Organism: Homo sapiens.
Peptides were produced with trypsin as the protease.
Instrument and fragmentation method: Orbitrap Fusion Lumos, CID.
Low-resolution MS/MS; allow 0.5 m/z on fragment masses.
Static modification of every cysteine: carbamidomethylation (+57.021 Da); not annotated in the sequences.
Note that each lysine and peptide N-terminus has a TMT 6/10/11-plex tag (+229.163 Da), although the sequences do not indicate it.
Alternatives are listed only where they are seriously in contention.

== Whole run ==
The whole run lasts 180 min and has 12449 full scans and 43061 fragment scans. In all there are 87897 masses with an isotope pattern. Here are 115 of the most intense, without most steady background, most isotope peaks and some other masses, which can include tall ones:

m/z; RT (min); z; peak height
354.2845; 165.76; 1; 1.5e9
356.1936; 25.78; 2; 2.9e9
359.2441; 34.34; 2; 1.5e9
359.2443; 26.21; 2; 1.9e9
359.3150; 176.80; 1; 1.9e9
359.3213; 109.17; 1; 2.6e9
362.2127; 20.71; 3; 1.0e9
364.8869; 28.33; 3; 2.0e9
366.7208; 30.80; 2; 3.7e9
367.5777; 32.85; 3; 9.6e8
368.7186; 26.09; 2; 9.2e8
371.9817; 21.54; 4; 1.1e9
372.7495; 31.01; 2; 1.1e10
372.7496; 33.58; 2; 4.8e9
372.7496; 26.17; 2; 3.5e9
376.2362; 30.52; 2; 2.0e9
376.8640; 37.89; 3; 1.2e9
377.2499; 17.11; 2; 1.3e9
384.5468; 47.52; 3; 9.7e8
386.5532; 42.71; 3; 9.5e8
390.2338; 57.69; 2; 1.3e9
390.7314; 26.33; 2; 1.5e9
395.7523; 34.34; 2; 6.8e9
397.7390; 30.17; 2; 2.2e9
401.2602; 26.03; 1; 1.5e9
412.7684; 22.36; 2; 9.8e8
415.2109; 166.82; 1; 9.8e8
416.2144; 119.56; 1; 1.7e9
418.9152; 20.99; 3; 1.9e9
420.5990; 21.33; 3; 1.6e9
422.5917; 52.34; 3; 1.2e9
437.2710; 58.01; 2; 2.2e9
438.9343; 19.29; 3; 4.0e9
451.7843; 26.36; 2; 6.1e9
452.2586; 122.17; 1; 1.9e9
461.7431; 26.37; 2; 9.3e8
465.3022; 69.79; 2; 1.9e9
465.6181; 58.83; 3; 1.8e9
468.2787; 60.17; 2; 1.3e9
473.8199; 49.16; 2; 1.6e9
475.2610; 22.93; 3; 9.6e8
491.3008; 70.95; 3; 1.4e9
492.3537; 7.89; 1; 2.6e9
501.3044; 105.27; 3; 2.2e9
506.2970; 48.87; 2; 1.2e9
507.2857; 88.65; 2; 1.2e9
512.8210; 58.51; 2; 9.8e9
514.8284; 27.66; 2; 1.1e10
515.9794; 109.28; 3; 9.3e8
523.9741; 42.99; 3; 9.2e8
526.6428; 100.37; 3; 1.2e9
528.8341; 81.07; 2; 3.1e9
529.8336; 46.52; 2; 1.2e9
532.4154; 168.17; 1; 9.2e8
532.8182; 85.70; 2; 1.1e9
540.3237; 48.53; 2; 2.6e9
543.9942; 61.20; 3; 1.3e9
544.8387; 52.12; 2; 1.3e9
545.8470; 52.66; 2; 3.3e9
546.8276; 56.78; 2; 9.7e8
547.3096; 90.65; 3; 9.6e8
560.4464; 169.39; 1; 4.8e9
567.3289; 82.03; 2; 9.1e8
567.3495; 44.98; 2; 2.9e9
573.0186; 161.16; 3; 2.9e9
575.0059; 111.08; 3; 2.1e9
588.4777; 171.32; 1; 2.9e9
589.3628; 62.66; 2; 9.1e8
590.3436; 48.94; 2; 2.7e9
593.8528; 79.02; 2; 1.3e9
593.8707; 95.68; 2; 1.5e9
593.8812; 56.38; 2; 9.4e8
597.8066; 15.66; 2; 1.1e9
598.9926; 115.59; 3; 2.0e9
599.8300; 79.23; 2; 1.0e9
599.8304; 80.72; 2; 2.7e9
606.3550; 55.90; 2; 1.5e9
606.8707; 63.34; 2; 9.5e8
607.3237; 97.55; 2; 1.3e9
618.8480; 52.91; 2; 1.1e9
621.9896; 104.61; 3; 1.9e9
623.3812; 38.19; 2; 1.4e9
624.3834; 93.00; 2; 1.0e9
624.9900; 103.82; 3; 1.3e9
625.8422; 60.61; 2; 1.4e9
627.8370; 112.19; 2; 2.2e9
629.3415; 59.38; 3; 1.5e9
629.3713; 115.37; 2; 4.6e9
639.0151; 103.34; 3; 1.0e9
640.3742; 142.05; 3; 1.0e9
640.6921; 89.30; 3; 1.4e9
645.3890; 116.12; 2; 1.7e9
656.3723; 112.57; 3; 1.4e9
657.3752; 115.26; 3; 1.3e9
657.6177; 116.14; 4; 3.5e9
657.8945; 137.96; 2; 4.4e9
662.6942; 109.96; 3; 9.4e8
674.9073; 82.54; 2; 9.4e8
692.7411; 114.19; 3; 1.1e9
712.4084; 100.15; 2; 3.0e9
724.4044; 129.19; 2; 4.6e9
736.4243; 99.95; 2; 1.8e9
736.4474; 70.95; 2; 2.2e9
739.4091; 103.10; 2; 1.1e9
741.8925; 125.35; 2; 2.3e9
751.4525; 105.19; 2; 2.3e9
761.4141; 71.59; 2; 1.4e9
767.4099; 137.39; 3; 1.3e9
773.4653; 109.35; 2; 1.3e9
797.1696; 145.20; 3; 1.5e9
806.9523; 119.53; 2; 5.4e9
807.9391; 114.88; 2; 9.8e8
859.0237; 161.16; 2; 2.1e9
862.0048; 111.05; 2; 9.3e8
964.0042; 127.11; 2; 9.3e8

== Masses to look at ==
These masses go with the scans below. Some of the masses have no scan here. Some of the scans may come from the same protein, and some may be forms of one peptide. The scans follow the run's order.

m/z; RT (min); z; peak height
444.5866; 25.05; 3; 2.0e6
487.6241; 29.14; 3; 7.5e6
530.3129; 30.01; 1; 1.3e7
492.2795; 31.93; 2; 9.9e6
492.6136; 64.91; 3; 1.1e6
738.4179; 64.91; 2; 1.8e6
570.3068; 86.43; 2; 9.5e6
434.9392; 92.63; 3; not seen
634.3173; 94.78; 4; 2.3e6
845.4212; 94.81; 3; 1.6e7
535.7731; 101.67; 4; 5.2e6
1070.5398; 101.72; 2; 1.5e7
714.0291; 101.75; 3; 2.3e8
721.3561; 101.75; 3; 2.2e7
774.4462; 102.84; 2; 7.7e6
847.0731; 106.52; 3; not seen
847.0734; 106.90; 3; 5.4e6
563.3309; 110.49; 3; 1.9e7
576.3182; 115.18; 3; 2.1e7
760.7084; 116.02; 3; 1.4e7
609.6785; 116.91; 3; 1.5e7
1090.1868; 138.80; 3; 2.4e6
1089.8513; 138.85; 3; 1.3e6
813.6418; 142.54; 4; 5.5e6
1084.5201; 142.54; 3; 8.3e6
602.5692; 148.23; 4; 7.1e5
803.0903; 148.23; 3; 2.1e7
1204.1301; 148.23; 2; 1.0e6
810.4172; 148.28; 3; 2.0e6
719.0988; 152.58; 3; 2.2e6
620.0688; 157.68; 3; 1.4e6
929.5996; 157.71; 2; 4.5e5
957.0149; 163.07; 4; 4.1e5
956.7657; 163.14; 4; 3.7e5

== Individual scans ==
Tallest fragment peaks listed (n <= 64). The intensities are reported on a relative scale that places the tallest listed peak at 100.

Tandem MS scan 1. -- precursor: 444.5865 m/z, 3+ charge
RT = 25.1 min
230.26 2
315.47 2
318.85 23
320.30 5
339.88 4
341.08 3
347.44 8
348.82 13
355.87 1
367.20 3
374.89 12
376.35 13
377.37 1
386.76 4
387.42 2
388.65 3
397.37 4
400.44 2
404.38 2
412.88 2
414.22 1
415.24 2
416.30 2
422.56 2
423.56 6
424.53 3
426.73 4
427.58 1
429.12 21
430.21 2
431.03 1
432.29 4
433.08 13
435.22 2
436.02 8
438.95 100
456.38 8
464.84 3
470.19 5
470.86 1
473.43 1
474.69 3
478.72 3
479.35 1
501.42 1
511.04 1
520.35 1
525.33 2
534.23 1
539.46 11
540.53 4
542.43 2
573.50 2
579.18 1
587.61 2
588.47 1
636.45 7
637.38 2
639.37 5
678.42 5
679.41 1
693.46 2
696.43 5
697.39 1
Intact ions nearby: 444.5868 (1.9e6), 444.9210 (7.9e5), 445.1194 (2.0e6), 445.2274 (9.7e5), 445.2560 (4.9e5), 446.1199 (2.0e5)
Fragment assignments: 318.85 [y3^2], 320.30 [b4^2], 347.44 [y4^2], 348.82 [b5^2], 367.20 [b1], 376.35 [y1], 377.37 [y1 isotope], 397.37 [b6^2], 433.08 [y6^2], 438.95 [p-18^3], 525.33 [b3], 539.46 [y2], 540.53 [y2 isotope], 636.45 [y3], 637.38 [y3 isotope], 639.37 [b4], 678.42 [b5-18], 679.41 [b5-18 isotope], 696.43 [b5], 697.39 [b5 isotope]
ID: HTGNGPYK (99%)

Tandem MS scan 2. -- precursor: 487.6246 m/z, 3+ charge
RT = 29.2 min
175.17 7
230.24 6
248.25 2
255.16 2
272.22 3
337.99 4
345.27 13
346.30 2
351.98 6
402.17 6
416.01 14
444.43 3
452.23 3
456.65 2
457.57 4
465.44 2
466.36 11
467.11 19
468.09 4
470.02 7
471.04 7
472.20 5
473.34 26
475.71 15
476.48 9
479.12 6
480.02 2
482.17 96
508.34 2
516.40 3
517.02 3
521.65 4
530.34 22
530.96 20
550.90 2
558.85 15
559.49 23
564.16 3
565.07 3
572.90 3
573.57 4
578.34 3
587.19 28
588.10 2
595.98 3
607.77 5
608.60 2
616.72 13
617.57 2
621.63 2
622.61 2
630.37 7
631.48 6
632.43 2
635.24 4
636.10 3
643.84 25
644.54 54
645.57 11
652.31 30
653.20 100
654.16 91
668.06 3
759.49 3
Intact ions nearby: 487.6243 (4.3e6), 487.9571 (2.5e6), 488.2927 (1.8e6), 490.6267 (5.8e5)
Fragment assignments: 175.17 [y1], 345.27 [b1], 402.17 [y3], 416.01 [b3^2], 466.36 [b4^2], 530.34 [y4 or b5^2], 558.85 [y7^2], 587.19 [b6^2], 643.84 [b7^2], 759.49 [y6]
ID: DKQTQLNR (99%)

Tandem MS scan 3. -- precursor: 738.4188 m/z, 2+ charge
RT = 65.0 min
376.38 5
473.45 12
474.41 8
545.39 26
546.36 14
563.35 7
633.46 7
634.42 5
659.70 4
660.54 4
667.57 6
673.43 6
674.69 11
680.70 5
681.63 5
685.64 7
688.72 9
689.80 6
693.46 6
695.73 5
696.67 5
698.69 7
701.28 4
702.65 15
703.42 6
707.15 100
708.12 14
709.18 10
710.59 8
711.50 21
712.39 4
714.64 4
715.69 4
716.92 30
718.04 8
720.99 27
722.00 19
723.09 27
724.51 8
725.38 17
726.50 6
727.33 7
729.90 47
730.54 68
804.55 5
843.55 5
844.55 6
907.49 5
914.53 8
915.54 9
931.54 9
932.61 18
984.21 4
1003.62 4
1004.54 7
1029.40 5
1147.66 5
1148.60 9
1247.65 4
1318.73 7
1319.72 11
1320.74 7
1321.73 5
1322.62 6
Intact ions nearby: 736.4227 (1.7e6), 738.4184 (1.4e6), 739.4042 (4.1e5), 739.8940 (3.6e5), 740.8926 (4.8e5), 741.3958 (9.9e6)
Fragment assignments: 376.38 [y1], 473.45 [y2], 545.39 [b3], 633.46 [y3], 673.43 [b4], 729.90 [p-18^2], 730.54 [b5], 843.55 [b6], 914.53 [y6-17], 931.54 [y6], 1003.62 [b7], 1147.66 [y8]
ID: VTDQGICPK (99%)

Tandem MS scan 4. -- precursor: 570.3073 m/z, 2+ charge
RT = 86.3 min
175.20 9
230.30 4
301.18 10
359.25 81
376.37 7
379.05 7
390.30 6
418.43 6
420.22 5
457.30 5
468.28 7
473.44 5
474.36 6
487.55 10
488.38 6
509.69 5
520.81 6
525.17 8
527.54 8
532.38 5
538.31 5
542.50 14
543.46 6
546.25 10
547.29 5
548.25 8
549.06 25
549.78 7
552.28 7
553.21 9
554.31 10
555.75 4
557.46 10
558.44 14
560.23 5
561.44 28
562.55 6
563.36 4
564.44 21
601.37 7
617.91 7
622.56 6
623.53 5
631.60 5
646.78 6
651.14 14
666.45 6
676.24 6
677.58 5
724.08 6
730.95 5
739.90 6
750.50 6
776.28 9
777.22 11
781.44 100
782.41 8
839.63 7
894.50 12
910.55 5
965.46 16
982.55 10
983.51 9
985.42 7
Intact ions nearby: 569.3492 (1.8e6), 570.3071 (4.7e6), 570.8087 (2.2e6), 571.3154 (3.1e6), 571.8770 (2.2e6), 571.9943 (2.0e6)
Fragment assignments: 175.20 [y1], 359.25 [y3], 390.30 [b1], 457.30 [y4-17], 474.36 [y4], 553.21 [b2], 561.44 [p-18^2], 666.45 [b3], 750.50 [y6], 781.44 [b4], 782.41 [b4 isotope], 894.50 [b5], 965.46 [b6]
ID: CYLDLAR (98%)

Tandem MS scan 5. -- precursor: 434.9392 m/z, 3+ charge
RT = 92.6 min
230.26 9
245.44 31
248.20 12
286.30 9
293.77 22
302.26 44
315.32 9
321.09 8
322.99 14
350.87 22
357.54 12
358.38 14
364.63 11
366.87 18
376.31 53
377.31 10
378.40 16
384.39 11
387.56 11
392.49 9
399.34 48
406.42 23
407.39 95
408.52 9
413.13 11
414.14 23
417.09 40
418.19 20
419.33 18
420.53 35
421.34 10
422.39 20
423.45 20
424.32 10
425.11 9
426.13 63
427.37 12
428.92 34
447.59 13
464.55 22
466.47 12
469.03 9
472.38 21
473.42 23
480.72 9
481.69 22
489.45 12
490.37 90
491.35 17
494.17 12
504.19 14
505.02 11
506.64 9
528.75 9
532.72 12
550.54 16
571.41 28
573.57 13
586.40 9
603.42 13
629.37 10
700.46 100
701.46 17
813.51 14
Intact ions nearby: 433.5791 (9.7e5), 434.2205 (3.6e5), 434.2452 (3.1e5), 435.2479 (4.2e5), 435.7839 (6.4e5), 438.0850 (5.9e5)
Fragment assignments: 302.26 [y3^2], 350.87 [b4^2], 366.87 [y4^2], 376.31 [y1], 377.31 [y1 isotope], 407.39 [b5^2], 428.92 [p-18^3], 472.38 [b2], 490.37 [y2], 491.35 [y2 isotope], 571.41 [b3], 586.40 [y3-17], 603.42 [y3], 700.46 [b4], 701.46 [b4 isotope], 813.51 [b5]
ID: ELVELNK (95%)

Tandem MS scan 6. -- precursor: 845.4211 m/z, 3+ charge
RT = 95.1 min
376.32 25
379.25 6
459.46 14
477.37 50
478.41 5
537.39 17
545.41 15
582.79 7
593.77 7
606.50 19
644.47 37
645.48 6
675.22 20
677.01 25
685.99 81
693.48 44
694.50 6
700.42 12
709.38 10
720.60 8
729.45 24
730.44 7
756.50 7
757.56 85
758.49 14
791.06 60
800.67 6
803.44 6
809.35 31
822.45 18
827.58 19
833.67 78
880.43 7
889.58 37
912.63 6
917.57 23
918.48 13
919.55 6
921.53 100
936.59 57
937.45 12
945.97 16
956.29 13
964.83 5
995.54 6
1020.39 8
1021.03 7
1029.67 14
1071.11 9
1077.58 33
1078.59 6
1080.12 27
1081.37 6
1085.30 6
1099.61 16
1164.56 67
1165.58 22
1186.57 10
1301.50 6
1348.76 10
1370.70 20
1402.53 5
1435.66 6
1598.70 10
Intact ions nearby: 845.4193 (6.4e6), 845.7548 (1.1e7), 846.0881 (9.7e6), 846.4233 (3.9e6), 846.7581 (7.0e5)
Fragment assignments: 376.32 [y1], 459.46 [b6^2 or y2-18], 477.37 [y2], 478.41 [y2 isotope], 545.41 [b3], 593.77 [y8^2], 606.50 [y3], 644.47 [b4], 645.48 [b4 isotope], 675.22 [b10^2], 677.01 [y10-18^2], 685.99 [y10^2], 693.48 [y4], 694.50 [y4 isotope], 709.38 [b11-18^2], 720.60 [y11-18^2], 729.45 [y11^2], 757.56 [b5], 758.49 [b5 isotope], 791.06 [b12-18^2], 809.35 [y12^2], 822.45 [y5], 880.43 [y13-18^2], 889.58 [y13^2], 912.63 [b14-18^2], 917.57 [b6], 921.53 [b14^2], 936.59 [y6], 937.45 [y6 isotope], 945.97 [y14^2], 956.29 [b15-18^2], 995.54 [y15^2], 1029.67 [b16^2], 1071.11 [b17-18^2], 1077.58 [b7], 1078.59 [b7 isotope], 1080.12 [b17^2], 1099.61 [y7], 1164.56 [b8], 1165.58 [b8 isotope], 1186.57 [y8], 1348.76 [b10], 1370.70 [y10], 1435.66 [b11], 1598.70 [b12]
ID: TTIVICCSPSSYNESETK (99%)

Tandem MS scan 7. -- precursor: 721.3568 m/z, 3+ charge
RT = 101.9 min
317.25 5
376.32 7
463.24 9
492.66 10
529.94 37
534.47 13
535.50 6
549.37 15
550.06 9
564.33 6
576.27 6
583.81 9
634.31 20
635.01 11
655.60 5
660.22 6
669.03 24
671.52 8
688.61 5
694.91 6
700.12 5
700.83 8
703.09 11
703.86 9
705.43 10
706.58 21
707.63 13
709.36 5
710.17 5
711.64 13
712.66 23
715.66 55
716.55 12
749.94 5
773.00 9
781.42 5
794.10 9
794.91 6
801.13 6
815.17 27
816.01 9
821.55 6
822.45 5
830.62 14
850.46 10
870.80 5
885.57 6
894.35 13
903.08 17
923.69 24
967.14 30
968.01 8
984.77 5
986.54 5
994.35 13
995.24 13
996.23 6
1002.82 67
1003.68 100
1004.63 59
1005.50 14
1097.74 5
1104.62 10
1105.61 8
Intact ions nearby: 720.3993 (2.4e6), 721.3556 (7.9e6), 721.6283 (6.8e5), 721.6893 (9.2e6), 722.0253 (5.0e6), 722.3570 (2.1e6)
Fragment assignments: no ion series assigned
ID: none found

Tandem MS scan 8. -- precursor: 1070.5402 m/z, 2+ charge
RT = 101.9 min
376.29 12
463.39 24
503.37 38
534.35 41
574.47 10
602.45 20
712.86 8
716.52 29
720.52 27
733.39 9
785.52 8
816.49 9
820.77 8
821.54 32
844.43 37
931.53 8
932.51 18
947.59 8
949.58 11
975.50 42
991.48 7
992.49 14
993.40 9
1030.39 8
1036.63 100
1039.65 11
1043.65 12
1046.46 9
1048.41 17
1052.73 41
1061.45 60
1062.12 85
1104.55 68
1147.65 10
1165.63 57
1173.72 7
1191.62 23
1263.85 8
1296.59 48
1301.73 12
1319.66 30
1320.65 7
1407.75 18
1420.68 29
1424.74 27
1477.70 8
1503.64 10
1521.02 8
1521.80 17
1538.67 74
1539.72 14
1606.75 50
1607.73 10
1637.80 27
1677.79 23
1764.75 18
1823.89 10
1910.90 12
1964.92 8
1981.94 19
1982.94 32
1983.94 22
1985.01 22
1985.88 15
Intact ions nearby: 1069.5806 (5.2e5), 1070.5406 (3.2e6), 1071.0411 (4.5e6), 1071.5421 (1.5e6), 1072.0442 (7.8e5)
Fragment assignments: 376.29 [y1], 463.39 [y2], 503.37 [b2], 534.35 [y3], 574.47 [a3 or y9-18^2], 602.45 [b3], 712.86 [y11^2], 716.52 [b4], 720.52 [y5], 816.49 [a5], 821.54 [y6], 844.43 [b5], 931.53 [y7-18], 932.51 [y7-17], 947.59 [a6], 949.58 [y7], 975.50 [b6], 1036.63 [y8], 1061.45 [p-18^2], 1104.55 [b7], 1147.65 [y9-18], 1165.63 [y9], 1173.72 [b8-18], 1191.62 [b8], 1296.59 [y10], 1301.73 [b9-18], 1319.66 [b9], 1320.65 [b9 isotope], 1407.75 [y11-17], 1420.68 [b10], 1424.74 [y11], 1477.70 [b11], 1521.80 [y12-17], 1538.67 [y12], 1539.72 [y12 isotope], 1606.75 [b12], 1607.73 [b12 isotope], 1637.80 [y13], 1677.79 [b13], 1764.75 [b14], 1823.89 [y14]
ID: SWVNQMESQTGEASK (99%)

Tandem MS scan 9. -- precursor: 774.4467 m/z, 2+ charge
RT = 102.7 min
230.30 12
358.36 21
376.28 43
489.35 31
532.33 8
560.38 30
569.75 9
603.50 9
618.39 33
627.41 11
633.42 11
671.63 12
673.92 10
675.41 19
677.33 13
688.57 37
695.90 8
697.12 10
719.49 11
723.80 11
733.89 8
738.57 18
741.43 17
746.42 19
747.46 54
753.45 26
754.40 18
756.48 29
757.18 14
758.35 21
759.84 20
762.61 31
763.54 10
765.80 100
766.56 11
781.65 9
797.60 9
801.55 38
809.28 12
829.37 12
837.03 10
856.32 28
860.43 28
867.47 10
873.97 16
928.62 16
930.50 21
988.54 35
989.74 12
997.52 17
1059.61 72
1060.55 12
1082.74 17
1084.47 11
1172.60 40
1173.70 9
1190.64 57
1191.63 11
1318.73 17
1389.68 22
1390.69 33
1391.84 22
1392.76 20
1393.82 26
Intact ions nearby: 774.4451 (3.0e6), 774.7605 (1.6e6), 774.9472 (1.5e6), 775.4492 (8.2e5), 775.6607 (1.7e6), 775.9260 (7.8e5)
Fragment assignments: 358.36 [b1 or y1-18], 376.28 [y1], 489.35 [y2], 560.38 [y3], 618.39 [b3], 688.57 [y4], 747.46 [b4], 765.80 [p-18^2], 801.55 [y5], 860.43 [b5], 930.50 [y6], 988.54 [b6], 989.74 [b6 isotope], 1059.61 [y7], 1060.55 [y7 isotope], 1172.60 [b8], 1173.70 [b8 isotope], 1190.64 [y8], 1191.63 [y8 isotope]
ID: QMEELQALK (99%)

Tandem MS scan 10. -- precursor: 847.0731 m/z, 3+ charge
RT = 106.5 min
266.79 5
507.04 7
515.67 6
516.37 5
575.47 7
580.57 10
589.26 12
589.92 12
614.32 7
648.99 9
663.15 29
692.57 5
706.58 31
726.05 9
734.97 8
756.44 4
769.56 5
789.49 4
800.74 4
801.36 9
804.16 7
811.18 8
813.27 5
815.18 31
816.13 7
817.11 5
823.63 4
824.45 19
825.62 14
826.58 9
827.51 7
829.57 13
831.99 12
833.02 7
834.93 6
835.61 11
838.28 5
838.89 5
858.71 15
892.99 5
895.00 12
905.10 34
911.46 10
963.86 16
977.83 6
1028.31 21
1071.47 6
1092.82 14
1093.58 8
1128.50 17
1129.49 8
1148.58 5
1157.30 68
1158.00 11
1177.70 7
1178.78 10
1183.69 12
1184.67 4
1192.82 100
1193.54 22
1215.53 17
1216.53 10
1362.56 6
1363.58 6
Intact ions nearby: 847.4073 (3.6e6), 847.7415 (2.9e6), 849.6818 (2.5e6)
Fragment assignments: 589.26 [b9^2], 614.32 [y5], 663.15 [b10^2], 706.58 [b11^2], 726.05 [b12-18^2], 734.97 [b12^2], 815.18 [b13^2], 824.45 [y7], 858.71 [b14^2], 911.46 [y8], 963.86 [b16^2], 1028.31 [b17^2], 1071.47 [y9], 1092.82 [b18^2], 1128.50 [y10], 1129.49 [y10 isotope], 1157.30 [b19^2], 1177.70 [b9], 1183.69 [b20-18^2], 1192.82 [b20^2], 1215.53 [y11], 1216.53 [y11 isotope], 1362.56 [y12], 1363.58 [y12 isotope]
ID: RALASNTSFFSGCSPIEEEAH (99%)

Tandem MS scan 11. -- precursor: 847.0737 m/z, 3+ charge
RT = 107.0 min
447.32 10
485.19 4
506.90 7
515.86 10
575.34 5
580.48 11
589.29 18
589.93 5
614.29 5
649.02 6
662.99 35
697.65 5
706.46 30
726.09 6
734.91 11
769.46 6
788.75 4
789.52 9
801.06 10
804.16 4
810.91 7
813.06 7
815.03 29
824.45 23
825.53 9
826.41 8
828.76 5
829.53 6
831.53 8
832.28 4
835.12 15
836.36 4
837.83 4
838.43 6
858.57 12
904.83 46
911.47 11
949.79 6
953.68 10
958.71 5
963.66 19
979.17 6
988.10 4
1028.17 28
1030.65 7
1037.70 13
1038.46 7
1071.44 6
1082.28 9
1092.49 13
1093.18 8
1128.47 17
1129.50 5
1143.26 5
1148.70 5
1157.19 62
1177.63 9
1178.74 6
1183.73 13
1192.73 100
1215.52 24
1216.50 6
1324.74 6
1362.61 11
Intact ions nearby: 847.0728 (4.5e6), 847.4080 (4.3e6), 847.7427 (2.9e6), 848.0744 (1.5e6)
Same precursor as scan 10. Shared peaks include that scan's b20^2, y5, y7, y8, y9, y10, y11 and y12.
Fragment assignments: 485.19 [y4], 515.86 [b8^2], 589.29 [b9^2], 614.29 [y5], 662.99 [b10^2], 706.46 [b11^2], 734.91 [b12^2], 815.03 [b13^2], 824.45 [y7], 858.57 [b14^2], 911.47 [y8], 963.66 [b16^2], 1028.17 [b17^2], 1030.65 [b8], 1071.44 [y9], 1092.49 [b18^2], 1128.47 [y10], 1129.50 [y10 isotope], 1157.19 [b19^2], 1177.63 [b9], 1178.74 [b9 isotope], 1183.73 [b20-18^2], 1192.73 [b20^2], 1215.52 [y11], 1216.50 [y11 isotope], 1324.74 [b10], 1362.61 [y12]
ID: RALASNTSFFSGCSPIEEEAH (99%)

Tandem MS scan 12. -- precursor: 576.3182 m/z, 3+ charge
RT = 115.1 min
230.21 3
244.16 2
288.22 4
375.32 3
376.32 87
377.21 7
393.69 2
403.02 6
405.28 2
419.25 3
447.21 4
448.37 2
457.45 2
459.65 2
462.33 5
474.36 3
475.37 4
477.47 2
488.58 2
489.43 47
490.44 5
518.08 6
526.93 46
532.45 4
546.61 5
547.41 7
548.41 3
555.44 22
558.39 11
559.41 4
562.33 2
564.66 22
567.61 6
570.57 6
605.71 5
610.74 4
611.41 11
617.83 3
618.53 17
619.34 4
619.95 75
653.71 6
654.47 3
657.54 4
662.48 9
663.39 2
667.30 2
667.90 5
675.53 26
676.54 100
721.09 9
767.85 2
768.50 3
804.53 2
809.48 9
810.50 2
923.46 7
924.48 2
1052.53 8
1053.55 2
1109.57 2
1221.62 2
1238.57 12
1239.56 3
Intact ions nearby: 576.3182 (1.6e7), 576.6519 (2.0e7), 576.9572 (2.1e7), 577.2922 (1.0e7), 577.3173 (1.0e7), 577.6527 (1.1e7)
Fragment assignments: 376.32 [y1], 377.21 [y1 isotope], 403.02 [y5^2], 405.28 [b5^2], 462.33 [b6^2], 489.43 [y2], 490.44 [y2 isotope], 526.93 [b7^2], 547.41 [b3], 555.44 [b8^2], 618.53 [y3], 619.34 [y3 isotope], 619.95 [b9^2], 657.54 [y4-18], 662.48 [b4], 663.39 [b4 isotope], 675.53 [y4], 676.54 [b10^2], 804.53 [y5], 809.48 [b5], 810.50 [b5 isotope], 923.46 [b6], 924.48 [b6 isotope], 1052.53 [b7], 1053.55 [b7 isotope], 1109.57 [b8], 1238.57 [b9], 1239.56 [b9 isotope]
ID: AFVDFNEGEIK (99%)

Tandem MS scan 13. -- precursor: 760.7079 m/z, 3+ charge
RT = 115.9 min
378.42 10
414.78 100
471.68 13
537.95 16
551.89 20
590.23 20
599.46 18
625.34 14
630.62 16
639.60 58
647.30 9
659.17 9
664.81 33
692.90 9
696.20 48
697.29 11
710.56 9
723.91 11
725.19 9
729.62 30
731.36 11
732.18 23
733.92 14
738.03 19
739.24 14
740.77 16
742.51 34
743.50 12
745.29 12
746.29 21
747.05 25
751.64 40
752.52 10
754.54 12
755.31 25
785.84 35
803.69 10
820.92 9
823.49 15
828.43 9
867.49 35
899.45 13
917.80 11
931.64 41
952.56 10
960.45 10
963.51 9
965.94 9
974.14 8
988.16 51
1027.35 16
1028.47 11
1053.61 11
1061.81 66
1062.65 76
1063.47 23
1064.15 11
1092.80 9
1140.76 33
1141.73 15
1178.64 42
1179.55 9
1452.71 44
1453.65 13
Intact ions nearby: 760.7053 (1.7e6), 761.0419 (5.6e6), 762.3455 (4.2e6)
Fragment assignments: 414.78 [b5^2], 471.68 [b6^2], 551.89 [b7^2], 590.23 [y9^2], 664.81 [b9^2], 710.56 [y5], 729.62 [b10^2], 785.84 [b11^2], 823.49 [y6], 828.43 [b5], 867.49 [b12^2], 931.64 [b13^2], 952.56 [y7], 960.45 [y15^2], 988.16 [b14^2], 1053.61 [b15^2], 1178.64 [y9], 1179.55 [y9 isotope], 1452.71 [y11], 1453.65 [y11 isotope]
ID: MVRPDNCPEELYQLMR (99%)

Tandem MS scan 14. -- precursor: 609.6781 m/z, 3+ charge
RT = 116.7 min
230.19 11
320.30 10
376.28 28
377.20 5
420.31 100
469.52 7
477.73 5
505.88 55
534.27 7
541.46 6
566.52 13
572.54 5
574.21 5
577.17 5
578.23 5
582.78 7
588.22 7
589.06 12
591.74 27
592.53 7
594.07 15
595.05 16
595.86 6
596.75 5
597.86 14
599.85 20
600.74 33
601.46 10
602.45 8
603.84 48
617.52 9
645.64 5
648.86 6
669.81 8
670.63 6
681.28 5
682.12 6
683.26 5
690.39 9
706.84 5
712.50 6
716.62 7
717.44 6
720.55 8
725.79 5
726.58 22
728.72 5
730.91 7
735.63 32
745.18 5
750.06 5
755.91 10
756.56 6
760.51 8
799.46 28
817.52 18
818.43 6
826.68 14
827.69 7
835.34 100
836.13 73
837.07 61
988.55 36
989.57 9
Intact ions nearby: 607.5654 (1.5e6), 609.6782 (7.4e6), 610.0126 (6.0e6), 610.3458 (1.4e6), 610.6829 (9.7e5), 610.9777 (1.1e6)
Fragment assignments: 376.28 [y1], 377.20 [y1 isotope], 477.73 [y6^2], 505.88 [b8^2], 534.27 [y7^2], 541.46 [b9^2], 603.84 [p-18^3], 617.52 [y3], 669.81 [y10^2], 720.55 [y11^2], 726.58 [b12^2], 755.91 [y12^2], 760.51 [b6], 799.46 [y5-18], 817.52 [y5], 818.43 [y5 isotope]
ID: SATLASIDAELQK, carrying a sodium ion in place of a proton (+21.982 Da) at an undetermined site (90%)

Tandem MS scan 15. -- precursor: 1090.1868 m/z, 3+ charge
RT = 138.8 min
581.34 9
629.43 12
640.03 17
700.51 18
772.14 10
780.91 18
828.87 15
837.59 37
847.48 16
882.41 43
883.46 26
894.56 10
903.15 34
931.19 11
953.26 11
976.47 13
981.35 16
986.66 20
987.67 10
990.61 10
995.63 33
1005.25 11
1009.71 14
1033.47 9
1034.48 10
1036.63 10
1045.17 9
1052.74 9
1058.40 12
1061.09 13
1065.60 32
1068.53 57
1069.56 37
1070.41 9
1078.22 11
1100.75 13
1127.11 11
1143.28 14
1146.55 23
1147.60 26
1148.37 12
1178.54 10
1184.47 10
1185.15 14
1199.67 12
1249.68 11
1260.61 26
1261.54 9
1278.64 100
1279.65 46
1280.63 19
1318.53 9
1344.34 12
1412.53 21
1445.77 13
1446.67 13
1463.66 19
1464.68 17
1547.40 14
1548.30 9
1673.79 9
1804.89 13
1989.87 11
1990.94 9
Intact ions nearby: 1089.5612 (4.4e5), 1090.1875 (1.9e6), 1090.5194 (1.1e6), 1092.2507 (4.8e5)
Fragment assignments: 581.34 [y4], 629.43 [b4], 640.03 [y10^2], 700.51 [b5], 780.91 [b13^2], 837.59 [b14^2], 847.48 [b6], 882.41 [y6], 883.46 [y6 isotope], 903.15 [b15^2], 976.47 [b7], 981.35 [y7], 986.66 [b17-18^2], 995.63 [b17^2], 1033.47 [b8], 1068.53 [y8], 1069.56 [y8 isotope], 1100.75 [b19^2], 1146.55 [b9 or y20^2], 1260.61 [b10], 1261.54 [b10 isotope], 1278.64 [y10], 1279.65 [y10 isotope], 1344.34 [b23^2], 1445.77 [b12], 1463.66 [y12], 1464.68 [y12 isotope], 1547.40 [b26^2], 1673.79 [b14], 1804.89 [b15], 1989.87 [b17], 1990.94 [b17 isotope]
ID: EAQAAM(+15.99)EGLNGQDLMGQPISVDWCFVR selected as M+1 (99%)

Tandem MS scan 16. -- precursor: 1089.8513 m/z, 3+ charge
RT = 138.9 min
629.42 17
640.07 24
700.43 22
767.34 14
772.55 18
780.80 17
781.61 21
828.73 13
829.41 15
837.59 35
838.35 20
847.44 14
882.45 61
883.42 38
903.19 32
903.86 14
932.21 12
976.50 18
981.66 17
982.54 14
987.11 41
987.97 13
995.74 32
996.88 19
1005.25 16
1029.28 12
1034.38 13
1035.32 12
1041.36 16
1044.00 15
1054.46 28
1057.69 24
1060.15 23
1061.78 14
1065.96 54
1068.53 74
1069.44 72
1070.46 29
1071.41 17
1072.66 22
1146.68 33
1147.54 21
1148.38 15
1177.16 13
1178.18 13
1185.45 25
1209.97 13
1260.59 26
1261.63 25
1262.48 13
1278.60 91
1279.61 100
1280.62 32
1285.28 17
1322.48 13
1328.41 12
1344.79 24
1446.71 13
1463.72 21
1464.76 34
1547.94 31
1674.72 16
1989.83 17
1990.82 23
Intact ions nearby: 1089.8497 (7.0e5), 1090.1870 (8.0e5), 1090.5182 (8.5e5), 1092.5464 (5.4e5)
Fragment assignments: 629.42 [b4], 640.07 [y10^2], 700.43 [b5], 767.34 [y5], 780.80 [b13^2], 829.41 [b6-18], 837.59 [b14^2], 847.44 [b6], 882.45 [y6], 883.42 [y6 isotope], 903.19 [b15^2], 976.50 [b7], 995.74 [b17^2], 1044.00 [b18^2], 1061.78 [y18^2], 1068.53 [y8], 1146.68 [y20^2 or b9], 1260.59 [b10], 1278.60 [y10], 1463.72 [y12]
ID: EAQAAM(+15.99)EGLNGQDLMGQPISVDWCFVR (90%)

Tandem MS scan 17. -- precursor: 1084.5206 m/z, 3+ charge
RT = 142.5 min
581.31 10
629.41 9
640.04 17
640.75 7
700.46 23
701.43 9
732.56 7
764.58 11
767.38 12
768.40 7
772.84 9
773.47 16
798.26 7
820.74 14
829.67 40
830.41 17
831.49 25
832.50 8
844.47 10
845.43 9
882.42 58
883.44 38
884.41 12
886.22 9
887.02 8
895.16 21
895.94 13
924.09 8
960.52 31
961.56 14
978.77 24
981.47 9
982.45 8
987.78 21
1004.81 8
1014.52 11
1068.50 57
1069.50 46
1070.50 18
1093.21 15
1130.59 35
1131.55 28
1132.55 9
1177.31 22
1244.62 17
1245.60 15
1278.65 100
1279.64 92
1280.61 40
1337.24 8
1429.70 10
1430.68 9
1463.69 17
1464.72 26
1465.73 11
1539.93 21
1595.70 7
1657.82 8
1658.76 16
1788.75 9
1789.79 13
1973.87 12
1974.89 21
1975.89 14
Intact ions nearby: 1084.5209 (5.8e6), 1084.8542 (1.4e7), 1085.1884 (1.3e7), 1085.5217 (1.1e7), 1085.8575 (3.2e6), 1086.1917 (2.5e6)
Relative to scan 16, this peptide measures about 15.99 Da lighter. Shared peaks include scan 16's b4, b5, y5, y6, y8, y10, y10^2 and y12. Moved by the same mass, divided by the ion's charge: scan 16's b6 to 831.49, b7 to 960.52, b10 to 1244.62, b13^2 to 772.84, b14^2 to 829.67.
Fragment assignments: 581.31 [y4], 629.41 [b4], 640.04 [y10^2], 700.46 [b5], 701.43 [b5 isotope], 732.56 [y12^2], 767.38 [y5], 768.40 [y5 isotope], 772.84 [b13^2], 798.26 [y13^2], 829.67 [b14^2], 831.49 [b6], 832.50 [b6 isotope], 882.42 [y6], 883.44 [y6 isotope], 886.22 [b15-18^2], 895.16 [b15^2], 960.52 [b7], 961.56 [b7 isotope], 981.47 [y7], 987.78 [b17^2], 1004.81 [y17^2], 1068.50 [y8], 1069.50 [y8 isotope], 1130.59 [b9], 1131.55 [b9 isotope], 1244.62 [b10], 1245.60 [b10 isotope], 1278.65 [y10], 1279.64 [y10 isotope], 1429.70 [b12], 1430.68 [b12 isotope], 1463.69 [y12], 1657.82 [b14], 1788.75 [b15], 1789.79 [b15 isotope], 1973.87 [b17]
ID: EAQAAMEGLNGQDLMGQPISVDWCFVR (99%)

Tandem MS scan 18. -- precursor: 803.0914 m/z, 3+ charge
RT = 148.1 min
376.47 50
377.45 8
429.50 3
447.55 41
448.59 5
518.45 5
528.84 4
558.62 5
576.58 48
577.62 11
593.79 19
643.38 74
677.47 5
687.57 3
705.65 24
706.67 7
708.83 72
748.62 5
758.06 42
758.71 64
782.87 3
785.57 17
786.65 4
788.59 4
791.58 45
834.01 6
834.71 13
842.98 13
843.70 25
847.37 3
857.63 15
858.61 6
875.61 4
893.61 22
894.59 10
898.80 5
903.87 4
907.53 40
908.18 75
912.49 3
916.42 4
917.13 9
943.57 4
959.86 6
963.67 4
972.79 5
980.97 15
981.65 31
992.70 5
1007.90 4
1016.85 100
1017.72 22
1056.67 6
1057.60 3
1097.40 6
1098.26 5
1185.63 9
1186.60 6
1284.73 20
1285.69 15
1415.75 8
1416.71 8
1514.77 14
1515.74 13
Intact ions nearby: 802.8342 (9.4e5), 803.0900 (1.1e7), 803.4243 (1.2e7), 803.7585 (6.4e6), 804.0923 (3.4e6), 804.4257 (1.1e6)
Fragment assignments: 376.47 [y1], 377.45 [y1 isotope], 429.50 [y2-18], 447.55 [y2], 448.59 [y2 isotope], 558.62 [y3-18], 576.58 [y3], 577.62 [y3 isotope], 593.79 [b8^2], 687.57 [y4-18], 705.65 [y4], 706.67 [y4 isotope], 708.83 [b10^2], 758.06 [b11^2], 842.98 [b13-18^2], 875.61 [y6-18], 893.61 [y6], 894.59 [y6 isotope], 907.53 [b14-18^2], 943.57 [b6], 980.97 [b15^2], 992.70 [y7], 1016.85 [b16^2], 1056.67 [b7], 1057.60 [b7 isotope], 1185.63 [b8], 1186.60 [b8 isotope], 1284.73 [b9], 1285.69 [b9 isotope], 1415.75 [b10], 1416.71 [b10 isotope], 1514.77 [b11], 1515.74 [b11 isotope]
ID: NWLGNEIEVMVSTEEAK (99%)

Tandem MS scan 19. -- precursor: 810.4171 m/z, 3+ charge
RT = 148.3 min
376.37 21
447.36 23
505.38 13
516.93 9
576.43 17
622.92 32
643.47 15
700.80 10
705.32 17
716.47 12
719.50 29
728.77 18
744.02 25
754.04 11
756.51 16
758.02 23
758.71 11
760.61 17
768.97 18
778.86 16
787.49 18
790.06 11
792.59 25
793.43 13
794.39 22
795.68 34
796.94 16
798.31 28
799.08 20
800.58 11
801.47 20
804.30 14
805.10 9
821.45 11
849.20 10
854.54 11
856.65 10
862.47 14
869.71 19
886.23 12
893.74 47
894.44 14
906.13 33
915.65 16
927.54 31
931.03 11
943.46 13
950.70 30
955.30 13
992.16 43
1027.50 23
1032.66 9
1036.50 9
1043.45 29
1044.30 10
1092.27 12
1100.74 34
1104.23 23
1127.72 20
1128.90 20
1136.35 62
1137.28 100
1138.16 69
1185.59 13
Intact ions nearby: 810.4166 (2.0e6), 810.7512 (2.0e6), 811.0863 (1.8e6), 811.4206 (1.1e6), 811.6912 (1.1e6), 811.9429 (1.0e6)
Fragment assignments: no ion series assigned
ID: unassigned

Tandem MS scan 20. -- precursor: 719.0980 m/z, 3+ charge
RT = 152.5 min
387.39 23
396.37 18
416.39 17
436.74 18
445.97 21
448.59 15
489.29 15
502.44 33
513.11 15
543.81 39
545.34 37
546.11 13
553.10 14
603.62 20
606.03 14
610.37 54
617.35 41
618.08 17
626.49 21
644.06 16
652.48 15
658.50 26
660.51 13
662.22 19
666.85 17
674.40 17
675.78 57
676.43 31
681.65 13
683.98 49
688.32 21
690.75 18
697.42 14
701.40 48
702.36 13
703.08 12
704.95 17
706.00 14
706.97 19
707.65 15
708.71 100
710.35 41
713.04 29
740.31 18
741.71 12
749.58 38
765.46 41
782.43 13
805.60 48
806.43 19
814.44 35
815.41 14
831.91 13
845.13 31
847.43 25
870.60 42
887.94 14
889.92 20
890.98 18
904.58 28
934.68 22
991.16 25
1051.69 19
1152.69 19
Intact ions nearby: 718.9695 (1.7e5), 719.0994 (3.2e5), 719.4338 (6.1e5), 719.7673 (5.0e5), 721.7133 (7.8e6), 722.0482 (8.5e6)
Fragment assignments: 396.37 [b5^2], 416.39 [y3], 445.97 [b6^2], 502.44 [b7^2], 545.34 [y4], 553.10 [b8^2], 626.49 [b9^2], 658.50 [y5], 675.78 [b10^2], 749.58 [b11^2], 805.60 [y6], 806.43 [y6 isotope], 870.60 [b13^2], 904.58 [y7], 934.68 [b14^2], 991.16 [b15^2], 1051.69 [y8], 1152.69 [y9]
ID: LIPHTVLTFVFLEQLR (99%)

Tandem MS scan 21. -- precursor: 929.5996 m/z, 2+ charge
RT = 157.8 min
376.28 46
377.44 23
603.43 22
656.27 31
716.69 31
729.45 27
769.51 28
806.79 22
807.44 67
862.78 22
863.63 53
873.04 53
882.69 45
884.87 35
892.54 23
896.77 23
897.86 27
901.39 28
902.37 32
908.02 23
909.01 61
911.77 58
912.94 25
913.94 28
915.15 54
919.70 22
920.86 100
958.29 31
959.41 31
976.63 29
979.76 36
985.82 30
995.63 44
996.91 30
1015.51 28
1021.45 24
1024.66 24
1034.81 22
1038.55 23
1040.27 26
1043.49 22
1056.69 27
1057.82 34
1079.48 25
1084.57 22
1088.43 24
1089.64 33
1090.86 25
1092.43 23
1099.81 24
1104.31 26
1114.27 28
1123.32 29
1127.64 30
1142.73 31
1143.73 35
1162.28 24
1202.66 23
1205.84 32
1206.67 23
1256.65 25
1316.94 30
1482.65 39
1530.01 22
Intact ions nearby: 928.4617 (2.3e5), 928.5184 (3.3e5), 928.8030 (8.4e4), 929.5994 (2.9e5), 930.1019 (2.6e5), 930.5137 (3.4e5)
Fragment assignments: 376.28 [y1], 603.43 [y3], 656.27 [b4], 716.69 [y4], 769.51 [b5], 863.63 [y5], 882.69 [b6], 920.86 [p-18^2], 976.63 [y6], 995.63 [b7], 1089.64 [y7], 1142.73 [b8], 1202.66 [y8], 1316.94 [y9], 1530.01 [y11]
ID: VNVNLLIFLLNK (99%)

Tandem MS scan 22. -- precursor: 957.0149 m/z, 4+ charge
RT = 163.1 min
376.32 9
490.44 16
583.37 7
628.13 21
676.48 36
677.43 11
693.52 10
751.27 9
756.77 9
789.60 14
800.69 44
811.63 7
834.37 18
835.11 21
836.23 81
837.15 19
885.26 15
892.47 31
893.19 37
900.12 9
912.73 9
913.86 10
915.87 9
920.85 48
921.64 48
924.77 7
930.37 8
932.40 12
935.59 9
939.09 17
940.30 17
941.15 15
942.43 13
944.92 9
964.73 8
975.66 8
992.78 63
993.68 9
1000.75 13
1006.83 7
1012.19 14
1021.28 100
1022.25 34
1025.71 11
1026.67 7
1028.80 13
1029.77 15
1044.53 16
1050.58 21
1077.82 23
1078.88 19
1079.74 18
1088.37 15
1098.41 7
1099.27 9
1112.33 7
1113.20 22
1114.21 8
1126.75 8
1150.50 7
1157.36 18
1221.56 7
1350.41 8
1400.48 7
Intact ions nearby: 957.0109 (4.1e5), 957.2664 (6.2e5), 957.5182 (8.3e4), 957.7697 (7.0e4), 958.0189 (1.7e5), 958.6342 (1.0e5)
Fragment assignments: 376.32 [y1], 490.44 [y2], 676.48 [y3], 677.43 [y3 isotope], 789.60 [y4], 800.69 [b14^2], 811.63 [b6], 836.23 [b15^2], 885.26 [y13^2], 892.47 [b16^2], 920.85 [b17^2 or y14^2], 964.73 [b18^2], 975.66 [y5], 992.78 [y16^2], 1012.19 [y17-18^2], 1021.28 [y17^2], 1025.71 [b8], 1026.67 [b8 isotope], 1028.80 [b20^2], 1044.53 [y6-18], 1077.82 [y18^2], 1113.20 [y19^2], 1126.75 [b9], 1157.36 [b23^2], 1221.56 [b24-18^2], 1400.48 [y25^2]
ID: VILNAATLTGAMDVALGSGATGVFTNSSWLWNK selected as M+1 (65%); else VILNAATLTGAMDVALGSGATGVFTN(+0.98)SSWLWNK (10%)

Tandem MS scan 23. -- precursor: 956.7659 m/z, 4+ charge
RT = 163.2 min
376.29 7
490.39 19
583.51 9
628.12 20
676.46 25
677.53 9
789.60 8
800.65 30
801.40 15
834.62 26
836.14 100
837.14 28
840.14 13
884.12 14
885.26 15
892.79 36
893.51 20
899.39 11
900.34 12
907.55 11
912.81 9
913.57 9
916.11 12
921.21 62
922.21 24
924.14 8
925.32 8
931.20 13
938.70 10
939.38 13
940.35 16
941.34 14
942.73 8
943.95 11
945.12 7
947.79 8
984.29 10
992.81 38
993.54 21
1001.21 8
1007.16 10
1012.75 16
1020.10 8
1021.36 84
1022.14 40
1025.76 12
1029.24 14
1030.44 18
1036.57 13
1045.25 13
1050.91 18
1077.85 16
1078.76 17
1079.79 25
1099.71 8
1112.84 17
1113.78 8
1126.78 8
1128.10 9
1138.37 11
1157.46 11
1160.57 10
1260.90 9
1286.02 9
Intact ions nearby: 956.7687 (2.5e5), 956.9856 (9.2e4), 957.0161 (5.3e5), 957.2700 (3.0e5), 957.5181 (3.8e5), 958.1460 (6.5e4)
Fragment assignments: 376.29 [y1], 490.39 [y2], 676.46 [y3], 677.53 [y3 isotope], 789.60 [y4], 800.65 [b14^2], 834.62 [y12^2], 836.14 [b15^2], 885.26 [y13^2], 892.79 [b16^2], 921.21 [b17^2], 992.81 [y16^2], 993.54 [b19^2], 1021.36 [y17^2], 1025.76 [b8], 1077.85 [y18^2], 1126.78 [b9], 1157.46 [b23^2], 1286.02 [y22^2]
ID: VILNAATLTGAMDVALGSGATGVFTNSSWLWNK (90%)

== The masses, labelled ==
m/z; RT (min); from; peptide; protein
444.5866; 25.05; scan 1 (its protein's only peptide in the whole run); HTGNGPYK; ZNF709 (or a close relative) (rests on one peptide)
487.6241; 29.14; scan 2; DKQTQLNR; RBM10
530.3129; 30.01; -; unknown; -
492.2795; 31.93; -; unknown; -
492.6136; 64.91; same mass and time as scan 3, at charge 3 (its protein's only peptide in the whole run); VTDQGICPK; TRIM41 (rests on one peptide)
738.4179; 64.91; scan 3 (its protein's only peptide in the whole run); VTDQGICPK; TRIM41 (rests on one peptide)
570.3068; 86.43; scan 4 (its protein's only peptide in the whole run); CYLDLAR; EOGT (rests on one peptide)
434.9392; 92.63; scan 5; ELVELNK; KIF4A
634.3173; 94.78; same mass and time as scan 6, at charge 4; TTIVICCSPSSYNESETK; KIF5B
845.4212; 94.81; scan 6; TTIVICCSPSSYNESETK; KIF5B
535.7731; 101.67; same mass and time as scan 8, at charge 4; SWVNQMESQTGEASK; IQGAP1
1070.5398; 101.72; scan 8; SWVNQMESQTGEASK; IQGAP1
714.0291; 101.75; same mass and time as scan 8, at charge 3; SWVNQMESQTGEASK; IQGAP1
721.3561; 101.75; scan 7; unknown; -
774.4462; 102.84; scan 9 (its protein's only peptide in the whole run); QMEELQALK; KNSTRN (rests on one peptide)
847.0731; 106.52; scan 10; RALASNTSFFSGCSPIEEEAH; KIF4A (or a close relative)
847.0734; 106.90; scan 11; RALASNTSFFSGCSPIEEEAH; KIF4A (or a close relative)
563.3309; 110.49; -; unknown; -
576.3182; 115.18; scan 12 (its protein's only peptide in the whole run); AFVDFNEGEIK; OCRL (rests on one peptide)
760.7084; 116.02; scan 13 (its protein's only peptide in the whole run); MVRPDNCPEELYQLMR; LCK (rests on one peptide)
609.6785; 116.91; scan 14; SATLASIDAELQK with a sodium ion in place of a proton (+21.982 Da); the site is not settled; KIF5B
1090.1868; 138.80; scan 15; EAQAAM(+15.99)EGLNGQDLMGQPISVDWCFVR selected as M+1; RBM8A
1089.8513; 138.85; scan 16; EAQAAM(+15.99)EGLNGQDLMGQPISVDWCFVR; RBM8A
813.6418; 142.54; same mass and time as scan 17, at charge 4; EAQAAMEGLNGQDLMGQPISVDWCFVR; RBM8A
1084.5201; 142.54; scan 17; EAQAAMEGLNGQDLMGQPISVDWCFVR; RBM8A
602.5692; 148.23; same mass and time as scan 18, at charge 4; NWLGNEIEVMVSTEEAK; KIF4A (or a close relative)
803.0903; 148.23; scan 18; NWLGNEIEVMVSTEEAK; KIF4A (or a close relative)
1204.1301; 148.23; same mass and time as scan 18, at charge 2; NWLGNEIEVMVSTEEAK; KIF4A (or a close relative)
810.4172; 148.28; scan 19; unknown; -
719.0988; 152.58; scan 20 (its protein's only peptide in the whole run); LIPHTVLTFVFLEQLR; SLC25A10 (rests on one peptide)
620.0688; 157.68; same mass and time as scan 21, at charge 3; VNVNLLIFLLNK; IQGAP1 (or a close relative)
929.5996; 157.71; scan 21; VNVNLLIFLLNK; IQGAP1 (or a close relative)
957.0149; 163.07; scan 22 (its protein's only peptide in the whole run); VILNAATLTGAMDVALGSGATGVFTNSSWLWNK selected as M+1 (uncertain); LAP3, if the peptide is right (rests on one peptide)
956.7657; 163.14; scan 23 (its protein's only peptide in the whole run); VILNAATLTGAMDVALGSGATGVFTNSSWLWNK; LAP3 (rests on one peptide)

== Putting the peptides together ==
- Scans 5, 10, 11 and 18: 3 peptides of Chromosome-associated kinesin KIF4A (KIF4A, O95239). These scans cover residues 525-531, 745-761 and 1212-1232 of its 1232 residues. 2 of the peptides could also come from a close relative.
- Scans 6 and 14: 2 peptides of Kinesin-1 heavy chain (KIF5B, P33176). These scans cover residues 296-313 and 527-539 of its 963 residues.
- Scans 8 and 21: 2 peptides of Ras GTPase-activating-like protein IQGAP1 (IQGAP1, P46940). These scans cover residues 1097-1111 and 1641-1652 of its 1657 residues. 1 of the peptides could also come from a close relative.